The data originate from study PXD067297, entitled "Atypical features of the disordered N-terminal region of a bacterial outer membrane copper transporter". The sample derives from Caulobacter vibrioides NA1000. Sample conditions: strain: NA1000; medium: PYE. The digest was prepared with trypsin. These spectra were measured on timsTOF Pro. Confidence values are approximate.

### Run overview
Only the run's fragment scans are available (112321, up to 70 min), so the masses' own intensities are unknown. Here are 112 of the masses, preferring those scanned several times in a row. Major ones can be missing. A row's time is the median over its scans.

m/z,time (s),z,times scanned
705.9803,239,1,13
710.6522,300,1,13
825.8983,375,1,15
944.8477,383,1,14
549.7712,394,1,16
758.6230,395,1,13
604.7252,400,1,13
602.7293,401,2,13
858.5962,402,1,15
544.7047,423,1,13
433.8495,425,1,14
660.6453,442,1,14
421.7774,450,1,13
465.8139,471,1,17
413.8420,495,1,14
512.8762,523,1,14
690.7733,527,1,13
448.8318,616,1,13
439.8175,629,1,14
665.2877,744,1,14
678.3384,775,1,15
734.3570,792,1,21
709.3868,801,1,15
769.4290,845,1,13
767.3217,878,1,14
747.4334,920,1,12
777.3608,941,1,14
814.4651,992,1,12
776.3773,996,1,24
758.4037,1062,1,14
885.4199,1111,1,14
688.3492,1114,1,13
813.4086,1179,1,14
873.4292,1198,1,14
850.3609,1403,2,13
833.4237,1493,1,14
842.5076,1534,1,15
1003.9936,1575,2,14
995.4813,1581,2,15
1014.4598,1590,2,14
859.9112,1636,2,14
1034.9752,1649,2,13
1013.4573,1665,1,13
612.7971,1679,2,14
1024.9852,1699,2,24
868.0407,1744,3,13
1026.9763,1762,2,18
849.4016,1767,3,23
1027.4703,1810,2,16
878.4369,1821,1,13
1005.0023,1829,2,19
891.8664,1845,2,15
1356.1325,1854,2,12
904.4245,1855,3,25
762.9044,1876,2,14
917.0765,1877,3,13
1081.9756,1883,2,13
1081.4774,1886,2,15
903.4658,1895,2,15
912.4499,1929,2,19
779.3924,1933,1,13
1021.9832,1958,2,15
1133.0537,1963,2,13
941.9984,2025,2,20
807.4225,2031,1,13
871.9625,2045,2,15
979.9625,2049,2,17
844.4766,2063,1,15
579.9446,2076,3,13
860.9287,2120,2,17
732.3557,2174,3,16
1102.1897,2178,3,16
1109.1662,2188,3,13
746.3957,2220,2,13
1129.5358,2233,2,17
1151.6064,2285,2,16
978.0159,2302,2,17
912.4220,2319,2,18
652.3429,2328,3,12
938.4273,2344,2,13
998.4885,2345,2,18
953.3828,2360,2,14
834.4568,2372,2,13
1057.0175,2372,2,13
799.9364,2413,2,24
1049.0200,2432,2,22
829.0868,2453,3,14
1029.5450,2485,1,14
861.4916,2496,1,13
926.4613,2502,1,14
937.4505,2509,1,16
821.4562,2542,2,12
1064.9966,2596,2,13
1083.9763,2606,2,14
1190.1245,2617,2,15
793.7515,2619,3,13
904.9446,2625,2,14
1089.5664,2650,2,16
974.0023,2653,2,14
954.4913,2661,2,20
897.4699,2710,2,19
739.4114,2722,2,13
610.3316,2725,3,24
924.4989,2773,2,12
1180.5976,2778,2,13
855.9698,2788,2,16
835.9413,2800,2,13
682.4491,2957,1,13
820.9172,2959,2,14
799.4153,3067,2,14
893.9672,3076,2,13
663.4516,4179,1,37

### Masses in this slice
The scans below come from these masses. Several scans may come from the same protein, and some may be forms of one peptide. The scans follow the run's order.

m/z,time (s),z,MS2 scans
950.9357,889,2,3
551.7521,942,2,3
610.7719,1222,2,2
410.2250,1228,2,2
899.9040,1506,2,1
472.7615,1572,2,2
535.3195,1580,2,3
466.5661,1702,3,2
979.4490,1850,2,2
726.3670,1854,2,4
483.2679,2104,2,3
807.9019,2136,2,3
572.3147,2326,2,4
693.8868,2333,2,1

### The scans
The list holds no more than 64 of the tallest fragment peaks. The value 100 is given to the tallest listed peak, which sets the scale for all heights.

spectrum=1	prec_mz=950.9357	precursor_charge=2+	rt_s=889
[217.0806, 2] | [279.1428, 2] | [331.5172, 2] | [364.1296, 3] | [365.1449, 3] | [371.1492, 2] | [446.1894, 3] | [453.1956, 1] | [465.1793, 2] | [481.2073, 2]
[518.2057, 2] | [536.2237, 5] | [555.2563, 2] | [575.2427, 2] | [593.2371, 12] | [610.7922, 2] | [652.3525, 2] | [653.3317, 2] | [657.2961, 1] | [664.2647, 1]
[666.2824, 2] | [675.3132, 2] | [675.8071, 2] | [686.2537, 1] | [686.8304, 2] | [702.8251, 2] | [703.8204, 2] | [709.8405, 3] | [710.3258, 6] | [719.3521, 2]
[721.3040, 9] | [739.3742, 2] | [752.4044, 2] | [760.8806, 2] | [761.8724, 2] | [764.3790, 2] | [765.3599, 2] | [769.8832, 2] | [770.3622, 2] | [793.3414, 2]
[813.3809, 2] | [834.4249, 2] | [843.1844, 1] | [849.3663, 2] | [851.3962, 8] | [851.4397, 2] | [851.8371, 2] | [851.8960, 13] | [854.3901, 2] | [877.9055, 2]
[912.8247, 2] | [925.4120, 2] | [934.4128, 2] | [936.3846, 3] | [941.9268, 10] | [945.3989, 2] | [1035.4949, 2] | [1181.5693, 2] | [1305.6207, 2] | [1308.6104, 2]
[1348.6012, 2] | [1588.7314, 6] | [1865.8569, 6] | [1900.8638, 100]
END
Best match: QAPAERPQSSGAGAGATSEE (confidence 99%)
Source protein: TonB-dependent outer membrane receptor (CCNA_01034, A0A0H3C8G9)
Annotation: b3-H2O = 279.1428 | y3 = 364.1296 | y4 = 465.1793 | y5-H2O = 518.2057 | y5 = 536.2237 | b11^2 = 555.2563 | y6 = 593.2371 | b13-NH3^2 = 610.7922 | b6 = 653.3317 | y7 = 664.2647 | y15^2 = 702.8251 | b16-H2O^2 = 709.8405 | b16-NH3^2 = 710.3258 | y8 = 721.3040 | y10 = 849.3663 | y18^2 = 851.3962 | y18^2 iso1 = 851.8960 | y19-H2O^2 = 877.9055 | y11 = 936.3846 | prec-H2O^2 = 941.9268 | b10-NH3 = 1035.4949 | b14 = 1308.6104 | b15-NH3 = 1348.6012

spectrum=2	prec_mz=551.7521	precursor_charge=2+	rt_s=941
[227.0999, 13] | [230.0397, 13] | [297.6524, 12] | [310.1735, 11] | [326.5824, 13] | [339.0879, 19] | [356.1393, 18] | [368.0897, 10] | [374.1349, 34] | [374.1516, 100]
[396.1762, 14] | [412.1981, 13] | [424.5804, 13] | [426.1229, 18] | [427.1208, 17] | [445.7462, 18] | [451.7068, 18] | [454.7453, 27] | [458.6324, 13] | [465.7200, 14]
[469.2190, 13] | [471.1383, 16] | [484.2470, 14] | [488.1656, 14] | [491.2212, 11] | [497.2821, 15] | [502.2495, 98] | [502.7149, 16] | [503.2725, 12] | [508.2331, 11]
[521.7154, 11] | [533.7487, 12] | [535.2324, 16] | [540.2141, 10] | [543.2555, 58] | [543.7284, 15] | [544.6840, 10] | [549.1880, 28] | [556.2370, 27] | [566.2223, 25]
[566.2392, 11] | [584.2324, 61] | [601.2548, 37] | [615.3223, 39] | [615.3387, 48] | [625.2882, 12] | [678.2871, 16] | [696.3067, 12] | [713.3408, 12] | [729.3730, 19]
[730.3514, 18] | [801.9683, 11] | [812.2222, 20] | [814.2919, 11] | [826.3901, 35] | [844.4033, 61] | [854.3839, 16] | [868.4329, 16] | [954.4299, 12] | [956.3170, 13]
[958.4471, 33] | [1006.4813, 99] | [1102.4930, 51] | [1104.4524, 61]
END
Best match: SGNDNLKPEE (confidence 99%)
Source protein: TonB-dependent outer membrane receptor (CCNA_01034, A0A0H3C8G9)
Annotation: y3-H2O = 356.1393 | b4 = 374.1349 | y3 = 374.1516 | b9-H2O^2 = 469.2190 | b5-NH3 = 471.1383 | y4-H2O = 484.2470 | b5 = 488.1656 | y4 = 502.2495 | y9^2 = 508.2331 | b6-NH3 = 584.2324 | b6 = 601.2548 | y5 = 615.3387 | y6 = 729.3730 | b8 = 826.3901 | y7 = 844.4033 | y8 = 958.4471 | prec = 1102.4930

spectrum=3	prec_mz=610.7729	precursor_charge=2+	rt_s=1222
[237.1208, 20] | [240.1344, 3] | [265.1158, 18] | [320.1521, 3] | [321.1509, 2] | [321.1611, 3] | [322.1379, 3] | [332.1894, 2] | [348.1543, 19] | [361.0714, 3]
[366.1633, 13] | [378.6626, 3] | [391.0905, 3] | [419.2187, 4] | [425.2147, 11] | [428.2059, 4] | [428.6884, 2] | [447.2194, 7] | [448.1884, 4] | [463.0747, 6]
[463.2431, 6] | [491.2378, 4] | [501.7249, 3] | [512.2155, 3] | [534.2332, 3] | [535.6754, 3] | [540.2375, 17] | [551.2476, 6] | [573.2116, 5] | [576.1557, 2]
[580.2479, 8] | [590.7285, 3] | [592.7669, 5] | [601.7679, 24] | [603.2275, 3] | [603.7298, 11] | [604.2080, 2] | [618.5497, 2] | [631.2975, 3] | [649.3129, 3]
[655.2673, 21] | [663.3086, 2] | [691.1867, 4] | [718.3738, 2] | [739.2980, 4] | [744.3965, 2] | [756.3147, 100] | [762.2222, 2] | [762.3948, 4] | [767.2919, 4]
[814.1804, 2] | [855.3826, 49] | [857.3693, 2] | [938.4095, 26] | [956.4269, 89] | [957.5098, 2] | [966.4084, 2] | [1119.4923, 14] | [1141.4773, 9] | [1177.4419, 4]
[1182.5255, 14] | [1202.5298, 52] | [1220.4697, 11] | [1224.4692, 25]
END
Best match: TYTVTDDSYR (confidence 99%)
Source protein: TonB-dependent outer membrane receptor (CCNA_01034, A0A0H3C8G9)
Annotation: a2 = 237.1208 | b2 = 265.1158 | y2-NH3 = 321.1509 | b3-H2O = 348.1543 | b3 = 366.1633 | y6^2 = 378.6626 | y3 = 425.2147 | b4-H2O = 447.2194 | y4 = 540.2375 | y9-H2O^2 = 551.2476 | prec-H2O^2 = 601.7679 | y5 = 655.2673 | b6-H2O = 663.3086 | y6-NH3 = 739.2980 | y6 = 756.3147 | y7 = 855.3826 | y8-H2O = 938.4095 | y8 = 956.4269 | y9 = 1119.4923

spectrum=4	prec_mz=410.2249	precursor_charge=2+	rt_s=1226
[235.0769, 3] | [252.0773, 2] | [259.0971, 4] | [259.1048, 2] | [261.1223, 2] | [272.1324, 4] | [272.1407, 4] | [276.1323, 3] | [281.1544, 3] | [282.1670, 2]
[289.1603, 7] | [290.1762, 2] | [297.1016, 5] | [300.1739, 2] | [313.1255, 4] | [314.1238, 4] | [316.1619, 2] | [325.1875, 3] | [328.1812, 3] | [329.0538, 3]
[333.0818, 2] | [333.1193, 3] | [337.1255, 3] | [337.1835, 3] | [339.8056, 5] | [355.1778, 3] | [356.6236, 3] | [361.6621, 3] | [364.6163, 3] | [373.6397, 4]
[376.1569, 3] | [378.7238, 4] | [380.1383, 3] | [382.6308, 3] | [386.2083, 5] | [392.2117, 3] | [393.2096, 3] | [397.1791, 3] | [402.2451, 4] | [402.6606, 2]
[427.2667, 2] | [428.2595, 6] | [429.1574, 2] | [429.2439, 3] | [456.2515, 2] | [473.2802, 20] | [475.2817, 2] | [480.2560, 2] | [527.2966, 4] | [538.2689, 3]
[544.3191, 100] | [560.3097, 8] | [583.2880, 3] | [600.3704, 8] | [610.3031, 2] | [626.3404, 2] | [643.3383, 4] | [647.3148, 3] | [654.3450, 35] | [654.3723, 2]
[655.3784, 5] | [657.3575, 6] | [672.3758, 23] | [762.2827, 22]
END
Best match: FQAALNR (confidence 99%)
Source protein: TonB-dependent outer membrane receptor (CCNA_01034, A0A0H3C8G9)
Annotation: b2-NH3 = 259.1048 | y2-NH3 = 272.1324 | b2 = 276.1323 | y2 = 289.1603 | y6-NH3^2 = 328.1812 | y3 = 402.2451 | y4-NH3 = 456.2515 | y4 = 473.2802 | y5-NH3 = 527.2966 | y5 = 544.3191 | y6 = 672.3758

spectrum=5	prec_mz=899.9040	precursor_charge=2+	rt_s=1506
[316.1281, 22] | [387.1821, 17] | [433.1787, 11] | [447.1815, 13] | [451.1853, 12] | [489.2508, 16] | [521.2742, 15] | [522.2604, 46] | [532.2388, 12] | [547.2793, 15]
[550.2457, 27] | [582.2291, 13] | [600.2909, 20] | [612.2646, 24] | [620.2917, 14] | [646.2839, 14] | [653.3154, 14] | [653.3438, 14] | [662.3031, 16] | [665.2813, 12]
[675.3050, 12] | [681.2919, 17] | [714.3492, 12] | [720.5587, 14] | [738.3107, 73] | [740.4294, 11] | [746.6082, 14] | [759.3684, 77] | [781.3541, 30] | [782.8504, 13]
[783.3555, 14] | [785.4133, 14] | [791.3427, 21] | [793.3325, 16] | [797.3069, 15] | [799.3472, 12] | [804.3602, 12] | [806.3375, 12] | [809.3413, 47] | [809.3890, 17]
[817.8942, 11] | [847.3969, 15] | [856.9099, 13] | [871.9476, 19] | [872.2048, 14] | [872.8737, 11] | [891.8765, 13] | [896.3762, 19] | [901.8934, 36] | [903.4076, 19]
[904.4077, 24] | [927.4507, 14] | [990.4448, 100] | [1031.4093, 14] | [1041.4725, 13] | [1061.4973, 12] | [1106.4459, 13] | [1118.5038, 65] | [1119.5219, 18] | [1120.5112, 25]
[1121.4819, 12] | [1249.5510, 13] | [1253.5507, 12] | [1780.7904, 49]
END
Best match: YATDVMGASGSPDVSADR (confidence 99%)
Source protein: TonB-dependent outer membrane receptor (CCNA_01034, A0A0H3C8G9)
Annotation: b4-H2O = 433.1787 | b4 = 451.1853 | b5-H2O = 532.2388 | y5 = 547.2793 | b5 = 550.2457 | y6 = 662.3031 | b6 = 681.2919 | b7 = 738.3107 | y7 = 759.3684 | a8 = 781.3541 | y16^2 = 782.8504 | y16^2 iso1 = 783.3555 | b8-H2O = 791.3427 | b8 = 809.3413 | b9 = 896.3762 | y9 = 903.4076 | y10 = 990.4448 | y11 = 1061.4973 | y12 = 1118.5038 | y13 = 1249.5510

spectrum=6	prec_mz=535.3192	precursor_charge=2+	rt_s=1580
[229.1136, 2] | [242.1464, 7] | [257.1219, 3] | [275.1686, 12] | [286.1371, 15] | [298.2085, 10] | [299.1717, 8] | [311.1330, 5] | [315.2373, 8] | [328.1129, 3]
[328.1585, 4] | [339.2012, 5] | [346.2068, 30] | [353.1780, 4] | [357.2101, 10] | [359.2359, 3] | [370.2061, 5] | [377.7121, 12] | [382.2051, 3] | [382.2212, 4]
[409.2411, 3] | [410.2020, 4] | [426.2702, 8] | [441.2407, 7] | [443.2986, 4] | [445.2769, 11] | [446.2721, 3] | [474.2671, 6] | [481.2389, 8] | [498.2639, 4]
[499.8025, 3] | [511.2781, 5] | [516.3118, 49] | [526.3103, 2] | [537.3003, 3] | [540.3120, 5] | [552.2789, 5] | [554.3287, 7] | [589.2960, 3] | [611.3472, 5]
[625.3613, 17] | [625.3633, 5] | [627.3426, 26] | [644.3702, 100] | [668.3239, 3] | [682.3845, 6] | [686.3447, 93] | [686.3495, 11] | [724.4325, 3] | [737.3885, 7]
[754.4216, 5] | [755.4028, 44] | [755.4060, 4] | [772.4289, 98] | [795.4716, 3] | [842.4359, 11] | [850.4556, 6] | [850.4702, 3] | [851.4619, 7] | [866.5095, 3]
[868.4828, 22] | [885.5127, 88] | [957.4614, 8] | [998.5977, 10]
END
Best match: ALLQQAVAAGK (confidence 99%)
Source protein: TonB-dependent outer membrane receptor (CCNA_01034, A0A0H3C8G9)
Annotation: internal-QQ = 257.1219 | y3 = 275.1686 | b3 = 298.2085 | internal-QAV = 299.1717 | internal-QQA = 328.1585 | y4 = 346.2068 | internal-LQQ = 370.2061 | b4-NH3 = 409.2411 | b4 = 426.2702 | y5 = 445.2769 | y10^2 = 499.8025 | y6 = 516.3118 | prec-H2O^2 = 526.3103 | b5-NH3 = 537.3003 | b5 = 554.3287 | b6 = 625.3633 | y7-NH3 = 627.3426 | y7 = 644.3702 | b7 = 724.4325 | y8-NH3 = 755.4060 | y8 = 772.4289 | b8 = 795.4716 | b9 = 866.5095 | y9-NH3 = 868.4828 | y9 = 885.5127 | y10 = 998.5977

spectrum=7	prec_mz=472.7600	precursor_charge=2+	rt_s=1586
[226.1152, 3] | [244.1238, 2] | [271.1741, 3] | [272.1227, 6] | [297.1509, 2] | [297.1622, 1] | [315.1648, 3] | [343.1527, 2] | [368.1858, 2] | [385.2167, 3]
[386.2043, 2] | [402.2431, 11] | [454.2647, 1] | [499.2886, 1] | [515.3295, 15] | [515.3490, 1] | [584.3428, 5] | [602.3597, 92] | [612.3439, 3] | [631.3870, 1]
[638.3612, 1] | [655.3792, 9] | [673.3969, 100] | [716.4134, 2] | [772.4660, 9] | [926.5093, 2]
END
Best match: GDVASLNLR (confidence 99%)
Source protein: TonB-dependent outer membrane receptor (CCNA_01034, A0A0H3C8G9)
Annotation: y2-NH3 = 271.1741 | b3 = 272.1227 | internal-SLN = 315.1648 | y3-NH3 = 385.2167 | internal-ASLN = 386.2043 | y3 = 402.2431 | y4 = 515.3295 | y5-H2O = 584.3428 | y5 = 602.3597 | y6-H2O = 655.3792 | y6 = 673.3969 | y7 = 772.4660

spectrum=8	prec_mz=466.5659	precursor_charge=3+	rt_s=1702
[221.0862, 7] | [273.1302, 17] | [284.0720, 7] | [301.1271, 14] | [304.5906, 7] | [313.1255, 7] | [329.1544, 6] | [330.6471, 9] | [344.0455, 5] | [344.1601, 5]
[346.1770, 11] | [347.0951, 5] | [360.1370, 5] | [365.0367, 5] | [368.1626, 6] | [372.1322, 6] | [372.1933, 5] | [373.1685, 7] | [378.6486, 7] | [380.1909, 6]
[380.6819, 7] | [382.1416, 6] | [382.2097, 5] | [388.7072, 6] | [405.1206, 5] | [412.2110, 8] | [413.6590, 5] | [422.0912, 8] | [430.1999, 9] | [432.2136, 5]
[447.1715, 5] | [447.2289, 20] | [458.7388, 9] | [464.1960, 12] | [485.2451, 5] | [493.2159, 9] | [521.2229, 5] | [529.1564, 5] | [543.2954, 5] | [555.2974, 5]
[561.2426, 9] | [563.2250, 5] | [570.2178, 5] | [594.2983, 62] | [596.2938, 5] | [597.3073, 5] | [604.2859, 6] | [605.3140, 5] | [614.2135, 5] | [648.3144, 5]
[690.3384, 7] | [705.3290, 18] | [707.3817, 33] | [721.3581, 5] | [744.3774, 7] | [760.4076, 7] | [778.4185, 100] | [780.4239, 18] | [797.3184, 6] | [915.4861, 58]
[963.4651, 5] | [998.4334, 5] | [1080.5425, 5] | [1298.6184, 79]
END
Best match: VGYYHALFTGNR (confidence 99%)
Source protein: TonB-dependent outer membrane receptor (CCNA_01034, A0A0H3C8G9)
Annotation: internal-YH = 301.1271 | y3-NH3 = 329.1544 | y3 = 346.1770 | y4-NH3 = 430.1999 | y4 = 447.2289 | y5 = 594.2983 | y6 = 707.3817 | y7-H2O = 760.4076 | y7 = 778.4185 | y8 = 915.4861 | y11 = 1298.6184

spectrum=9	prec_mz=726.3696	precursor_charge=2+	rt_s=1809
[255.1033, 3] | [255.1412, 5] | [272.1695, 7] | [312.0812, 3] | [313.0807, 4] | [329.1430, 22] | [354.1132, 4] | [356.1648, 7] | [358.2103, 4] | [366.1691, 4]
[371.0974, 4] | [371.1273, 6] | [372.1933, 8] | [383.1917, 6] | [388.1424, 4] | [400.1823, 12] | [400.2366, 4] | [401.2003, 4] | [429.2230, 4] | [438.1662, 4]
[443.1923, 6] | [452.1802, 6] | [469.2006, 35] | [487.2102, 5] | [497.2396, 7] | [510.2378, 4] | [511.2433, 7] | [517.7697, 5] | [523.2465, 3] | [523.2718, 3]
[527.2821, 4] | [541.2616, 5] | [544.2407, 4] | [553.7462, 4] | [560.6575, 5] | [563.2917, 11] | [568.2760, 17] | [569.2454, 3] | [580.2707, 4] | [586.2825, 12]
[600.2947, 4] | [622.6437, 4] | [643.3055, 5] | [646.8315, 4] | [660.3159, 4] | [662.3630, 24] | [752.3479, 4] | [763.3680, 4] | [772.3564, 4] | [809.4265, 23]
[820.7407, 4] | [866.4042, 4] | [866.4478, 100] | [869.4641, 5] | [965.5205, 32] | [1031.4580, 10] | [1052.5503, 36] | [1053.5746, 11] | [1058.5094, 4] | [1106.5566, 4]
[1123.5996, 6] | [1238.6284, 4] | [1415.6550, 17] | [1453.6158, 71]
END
Best match: VDNASVGFVYQPR (confidence 99%)
Source protein: TonB-dependent outer membrane receptor (CCNA_01034, A0A0H3C8G9)
Annotation: y2-NH3 = 255.1412 | y2 = 272.1695 | b3 = 329.1430 | b4 = 400.1823 | y3 = 400.2366 | b5-H2O = 469.2006 | b5 = 487.2102 | y9-H2O^2 = 517.7697 | y4 = 563.2917 | b6-H2O = 568.2760 | b6-NH3 = 569.2454 | b6 = 586.2825 | b7 = 643.3055 | y5 = 662.3630 | b8-H2O = 772.3564 | y6 = 809.4265 | y7 = 866.4478 | y8 = 965.5205 | y9 = 1052.5503 | y10-NH3 = 1106.5566 | y10 = 1123.5996

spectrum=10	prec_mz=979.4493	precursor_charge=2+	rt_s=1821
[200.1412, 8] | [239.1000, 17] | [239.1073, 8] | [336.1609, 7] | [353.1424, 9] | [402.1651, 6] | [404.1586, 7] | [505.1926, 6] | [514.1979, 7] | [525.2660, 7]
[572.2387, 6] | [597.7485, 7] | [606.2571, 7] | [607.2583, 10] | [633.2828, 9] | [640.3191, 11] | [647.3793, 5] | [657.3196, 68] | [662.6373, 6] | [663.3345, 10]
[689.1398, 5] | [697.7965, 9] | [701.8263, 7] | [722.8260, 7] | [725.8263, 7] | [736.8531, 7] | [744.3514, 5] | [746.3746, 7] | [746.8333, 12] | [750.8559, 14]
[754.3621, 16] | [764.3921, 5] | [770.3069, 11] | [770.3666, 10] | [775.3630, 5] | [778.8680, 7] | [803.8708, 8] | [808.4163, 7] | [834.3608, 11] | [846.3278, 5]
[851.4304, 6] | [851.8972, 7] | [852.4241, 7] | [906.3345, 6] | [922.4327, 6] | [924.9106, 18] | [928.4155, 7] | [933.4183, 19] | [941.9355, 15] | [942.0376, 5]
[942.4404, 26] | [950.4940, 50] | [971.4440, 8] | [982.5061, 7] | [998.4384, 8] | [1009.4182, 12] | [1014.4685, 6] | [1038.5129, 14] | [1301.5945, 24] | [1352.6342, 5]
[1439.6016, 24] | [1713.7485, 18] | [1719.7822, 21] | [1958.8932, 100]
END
Best match: NIADKDPPVSSNNFGYYG (confidence 99%)
Source protein: TonB-dependent outer membrane receptor (CCNA_01034, A0A0H3C8G9)
Annotation: a2 = 200.1412 | y2 = 239.1000 | y3 = 402.1651 | b5-NH3 = 525.2660 | y5 = 606.2571 | b6 = 657.3196 | b7 = 754.3621 | b15-NH3^2 = 770.3666 | b15^2 = 778.8680 | b8 = 851.4304 | b16-NH3^2 = 851.8972 | y17^2 = 922.4327 | b17-NH3^2 = 933.4183 | b17^2 = 941.9355 | b17^2 iso1 = 942.4404 | b9 = 950.4940 | y12 = 1301.5945 | b13 = 1352.6342 | y16-NH3 = 1713.7485 | b16 = 1719.7822

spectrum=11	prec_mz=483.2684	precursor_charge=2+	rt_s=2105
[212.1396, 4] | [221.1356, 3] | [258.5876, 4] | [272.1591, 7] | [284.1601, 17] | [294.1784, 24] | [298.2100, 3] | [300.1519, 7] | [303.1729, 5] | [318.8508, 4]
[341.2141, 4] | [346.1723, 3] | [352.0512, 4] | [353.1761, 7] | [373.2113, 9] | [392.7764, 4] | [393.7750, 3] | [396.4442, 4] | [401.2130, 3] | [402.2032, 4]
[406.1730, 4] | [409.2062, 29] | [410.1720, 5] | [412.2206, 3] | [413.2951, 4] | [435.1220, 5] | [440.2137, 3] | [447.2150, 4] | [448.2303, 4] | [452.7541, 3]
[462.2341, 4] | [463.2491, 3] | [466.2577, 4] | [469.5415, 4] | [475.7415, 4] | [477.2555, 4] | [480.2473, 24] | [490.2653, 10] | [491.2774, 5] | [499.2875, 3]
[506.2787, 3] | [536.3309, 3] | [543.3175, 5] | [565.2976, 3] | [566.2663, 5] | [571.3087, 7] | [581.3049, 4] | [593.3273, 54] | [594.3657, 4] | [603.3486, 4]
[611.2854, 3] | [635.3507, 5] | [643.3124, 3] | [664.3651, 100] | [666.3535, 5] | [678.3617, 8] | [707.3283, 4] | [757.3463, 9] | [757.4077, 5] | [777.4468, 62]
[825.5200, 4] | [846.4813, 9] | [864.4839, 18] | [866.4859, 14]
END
Best match: TSLALADFK (confidence 99%)
Source protein: TonB-dependent outer membrane receptor (CCNA_01034, A0A0H3C8G9)
Annotation: internal-SLA = 272.1591 | b3-H2O = 284.1601 | y2 = 294.1784 | internal-LAL = 298.2100 | internal-LAD = 300.1519 | b4 = 373.2113 | y3 = 409.2062 | y4-H2O = 462.2341 | y4 = 480.2473 | y5 = 593.3273 | y6 = 664.3651 | y7 = 777.4468 | y8-H2O = 846.4813 | y8 = 864.4839

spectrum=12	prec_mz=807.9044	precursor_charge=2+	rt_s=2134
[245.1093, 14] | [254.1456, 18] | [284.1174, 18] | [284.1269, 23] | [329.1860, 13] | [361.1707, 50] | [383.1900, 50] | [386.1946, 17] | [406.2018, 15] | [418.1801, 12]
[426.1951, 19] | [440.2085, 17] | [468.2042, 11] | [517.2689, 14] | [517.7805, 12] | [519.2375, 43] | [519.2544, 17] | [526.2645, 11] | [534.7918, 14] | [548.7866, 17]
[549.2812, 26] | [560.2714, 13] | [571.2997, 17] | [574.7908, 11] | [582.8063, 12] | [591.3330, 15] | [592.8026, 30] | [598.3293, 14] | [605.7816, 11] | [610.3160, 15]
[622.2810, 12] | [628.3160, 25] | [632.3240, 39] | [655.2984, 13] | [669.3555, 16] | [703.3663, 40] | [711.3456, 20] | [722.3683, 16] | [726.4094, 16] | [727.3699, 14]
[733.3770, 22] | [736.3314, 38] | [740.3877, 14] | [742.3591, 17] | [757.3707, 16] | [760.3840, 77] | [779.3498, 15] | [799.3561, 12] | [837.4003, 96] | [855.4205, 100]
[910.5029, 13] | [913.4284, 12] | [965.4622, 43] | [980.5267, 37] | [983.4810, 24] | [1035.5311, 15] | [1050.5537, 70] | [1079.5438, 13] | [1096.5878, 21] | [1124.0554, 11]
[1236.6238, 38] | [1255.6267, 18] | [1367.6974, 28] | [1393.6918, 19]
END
Best match: DAPVGTNTVGAISAIND (confidence 99%)
Source protein: TonB-dependent outer membrane receptor (CCNA_01034, A0A0H3C8G9)
Annotation: b3 = 284.1269 | y3 = 361.1707 | b4 = 383.1900 | b5 = 440.2085 | y5 = 519.2375 | y6 = 632.3240 | b7 = 655.2984 | y7 = 703.3663 | y8-H2O = 742.3591 | y8 = 760.3840 | b9-H2O = 837.4003 | b9 = 855.4205 | b11-H2O = 965.4622 | b11 = 983.4810 | b12-NH3 = 1079.5438 | b14-H2O = 1236.6238 | b15 = 1367.6974

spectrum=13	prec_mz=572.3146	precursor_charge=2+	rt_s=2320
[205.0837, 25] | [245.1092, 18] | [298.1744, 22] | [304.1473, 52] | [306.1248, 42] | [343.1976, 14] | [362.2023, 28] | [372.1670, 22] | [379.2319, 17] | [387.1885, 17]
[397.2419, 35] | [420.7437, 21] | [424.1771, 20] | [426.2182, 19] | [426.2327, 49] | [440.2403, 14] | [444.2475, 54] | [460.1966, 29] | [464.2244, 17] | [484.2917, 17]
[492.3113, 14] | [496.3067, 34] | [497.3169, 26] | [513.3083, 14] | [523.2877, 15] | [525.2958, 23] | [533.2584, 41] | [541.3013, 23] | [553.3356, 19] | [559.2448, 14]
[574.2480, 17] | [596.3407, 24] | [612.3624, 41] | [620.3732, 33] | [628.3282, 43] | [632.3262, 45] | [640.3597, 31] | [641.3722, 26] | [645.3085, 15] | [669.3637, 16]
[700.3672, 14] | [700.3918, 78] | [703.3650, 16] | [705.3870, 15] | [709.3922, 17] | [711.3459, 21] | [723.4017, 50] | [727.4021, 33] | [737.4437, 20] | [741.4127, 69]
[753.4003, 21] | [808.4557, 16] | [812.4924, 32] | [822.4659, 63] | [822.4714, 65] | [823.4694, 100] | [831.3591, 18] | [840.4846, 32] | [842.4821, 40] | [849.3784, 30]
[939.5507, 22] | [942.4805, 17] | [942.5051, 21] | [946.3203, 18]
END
Best match: TTGALPVTVVGE (confidence 99%)
Source protein: TonB-dependent outer membrane receptor (CCNA_01034, A0A0H3C8G9)
Annotation: y2 = 205.0837 | internal-PVT = 298.1744 | y3 = 304.1473 | internal-TGAL = 343.1976 | b5-H2O = 426.2327 | b5 = 444.2475 | a6 = 513.3083 | b6-H2O = 523.2877 | b6 = 541.3013 | internal-PVTVVG = 553.3356 | b7 = 640.3597 | y7 = 700.3918 | b8-H2O = 723.4017 | b8 = 741.4127 | a9 = 812.4924 | b9-H2O = 822.4714 | b9 = 840.4846 | b10 = 939.5507

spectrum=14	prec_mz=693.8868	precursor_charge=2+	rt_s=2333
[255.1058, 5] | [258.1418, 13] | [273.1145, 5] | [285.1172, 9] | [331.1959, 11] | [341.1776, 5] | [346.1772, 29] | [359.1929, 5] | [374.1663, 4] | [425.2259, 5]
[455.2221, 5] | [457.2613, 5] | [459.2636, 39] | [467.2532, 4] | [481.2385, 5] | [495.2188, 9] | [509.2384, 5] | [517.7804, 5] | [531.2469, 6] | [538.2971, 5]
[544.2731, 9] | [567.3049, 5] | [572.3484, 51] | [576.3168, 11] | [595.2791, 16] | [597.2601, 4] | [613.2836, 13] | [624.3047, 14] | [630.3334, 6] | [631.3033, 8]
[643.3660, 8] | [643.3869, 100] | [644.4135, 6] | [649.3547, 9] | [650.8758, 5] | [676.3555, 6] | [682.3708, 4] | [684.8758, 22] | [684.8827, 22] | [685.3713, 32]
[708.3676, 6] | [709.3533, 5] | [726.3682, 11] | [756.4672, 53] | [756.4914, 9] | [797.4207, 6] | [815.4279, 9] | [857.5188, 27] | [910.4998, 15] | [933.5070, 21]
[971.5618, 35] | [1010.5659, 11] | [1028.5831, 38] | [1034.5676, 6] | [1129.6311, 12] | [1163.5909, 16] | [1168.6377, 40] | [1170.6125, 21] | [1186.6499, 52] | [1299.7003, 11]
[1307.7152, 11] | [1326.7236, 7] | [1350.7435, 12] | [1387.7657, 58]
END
Best match: SLGTGNTLALLNGR (confidence 99%)
Source protein: TonB-dependent outer membrane receptor (CCNA_01034, A0A0H3C8G9)
Annotation: b3 = 258.1418 | a4 = 331.1959 | b4-H2O = 341.1776 | y3 = 346.1772 | b4 = 359.1929 | internal-TGNT = 374.1663 | y4 = 459.2636 | y5 = 572.3484 | b7-H2O = 613.2836 | b7 = 631.3033 | y6 = 643.3869 | prec-H2O^2 = 684.8827 | prec-NH3^2 = 685.3713 | b8-H2O = 726.3682 | y7 = 756.4672 | b9-H2O = 797.4207 | b9 = 815.4279 | y8 = 857.5188 | b10-H2O = 910.4998 | y9 = 971.5618 | y10-H2O = 1010.5659 | y10 = 1028.5831 | y11 = 1129.6311 | y12-H2O = 1168.6377 | y12 = 1186.6499

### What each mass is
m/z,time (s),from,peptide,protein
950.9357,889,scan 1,QAPAERPQSSGAGAGATSEE,TonB-dependent outer membrane receptor (A0A0H3C8G9)
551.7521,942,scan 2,SGNDNLKPEE,TonB-dependent outer membrane receptor (A0A0H3C8G9)
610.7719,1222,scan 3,TYTVTDDSYR,TonB-dependent outer membrane receptor (A0A0H3C8G9)
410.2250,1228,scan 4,FQAALNR,TonB-dependent outer membrane receptor (A0A0H3C8G9)
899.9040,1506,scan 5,YATDVMGASGSPDVSADR,TonB-dependent outer membrane receptor (A0A0H3C8G9)
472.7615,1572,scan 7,GDVASLNLR,TonB-dependent outer membrane receptor (A0A0H3C8G9)
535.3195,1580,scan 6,ALLQQAVAAGK,TonB-dependent outer membrane receptor (A0A0H3C8G9)
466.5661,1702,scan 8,VGYYHALFTGNR,TonB-dependent outer membrane receptor (A0A0H3C8G9)
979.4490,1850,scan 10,NIADKDPPVSSNNFGYYG,TonB-dependent outer membrane receptor (A0A0H3C8G9)
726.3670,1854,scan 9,VDNASVGFVYQPR,TonB-dependent outer membrane receptor (A0A0H3C8G9)
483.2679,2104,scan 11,TSLALADFK,TonB-dependent outer membrane receptor (A0A0H3C8G9)
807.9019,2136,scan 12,DAPVGTNTVGAISAIND,TonB-dependent outer membrane receptor (A0A0H3C8G9)
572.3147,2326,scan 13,TTGALPVTVVGE,TonB-dependent outer membrane receptor (A0A0H3C8G9)
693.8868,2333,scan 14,SLGTGNTLALLNGR,TonB-dependent outer membrane receptor (A0A0H3C8G9)

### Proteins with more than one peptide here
- Scans 1, 2, 3, 4, 5, 6, 7, 8, 9, 10, 11, 12, 13 and 14: 14 peptides of TonB-dependent outer membrane receptor (CCNA_01034, A0A0H3C8G9). These scans cover residues 106-125, 144-155, 195-217, 459-470, 534-543, 581-587, 630-638, 688-705, 818-840, 892-908, 958-968 and 1059-1076 of its 1094 residues.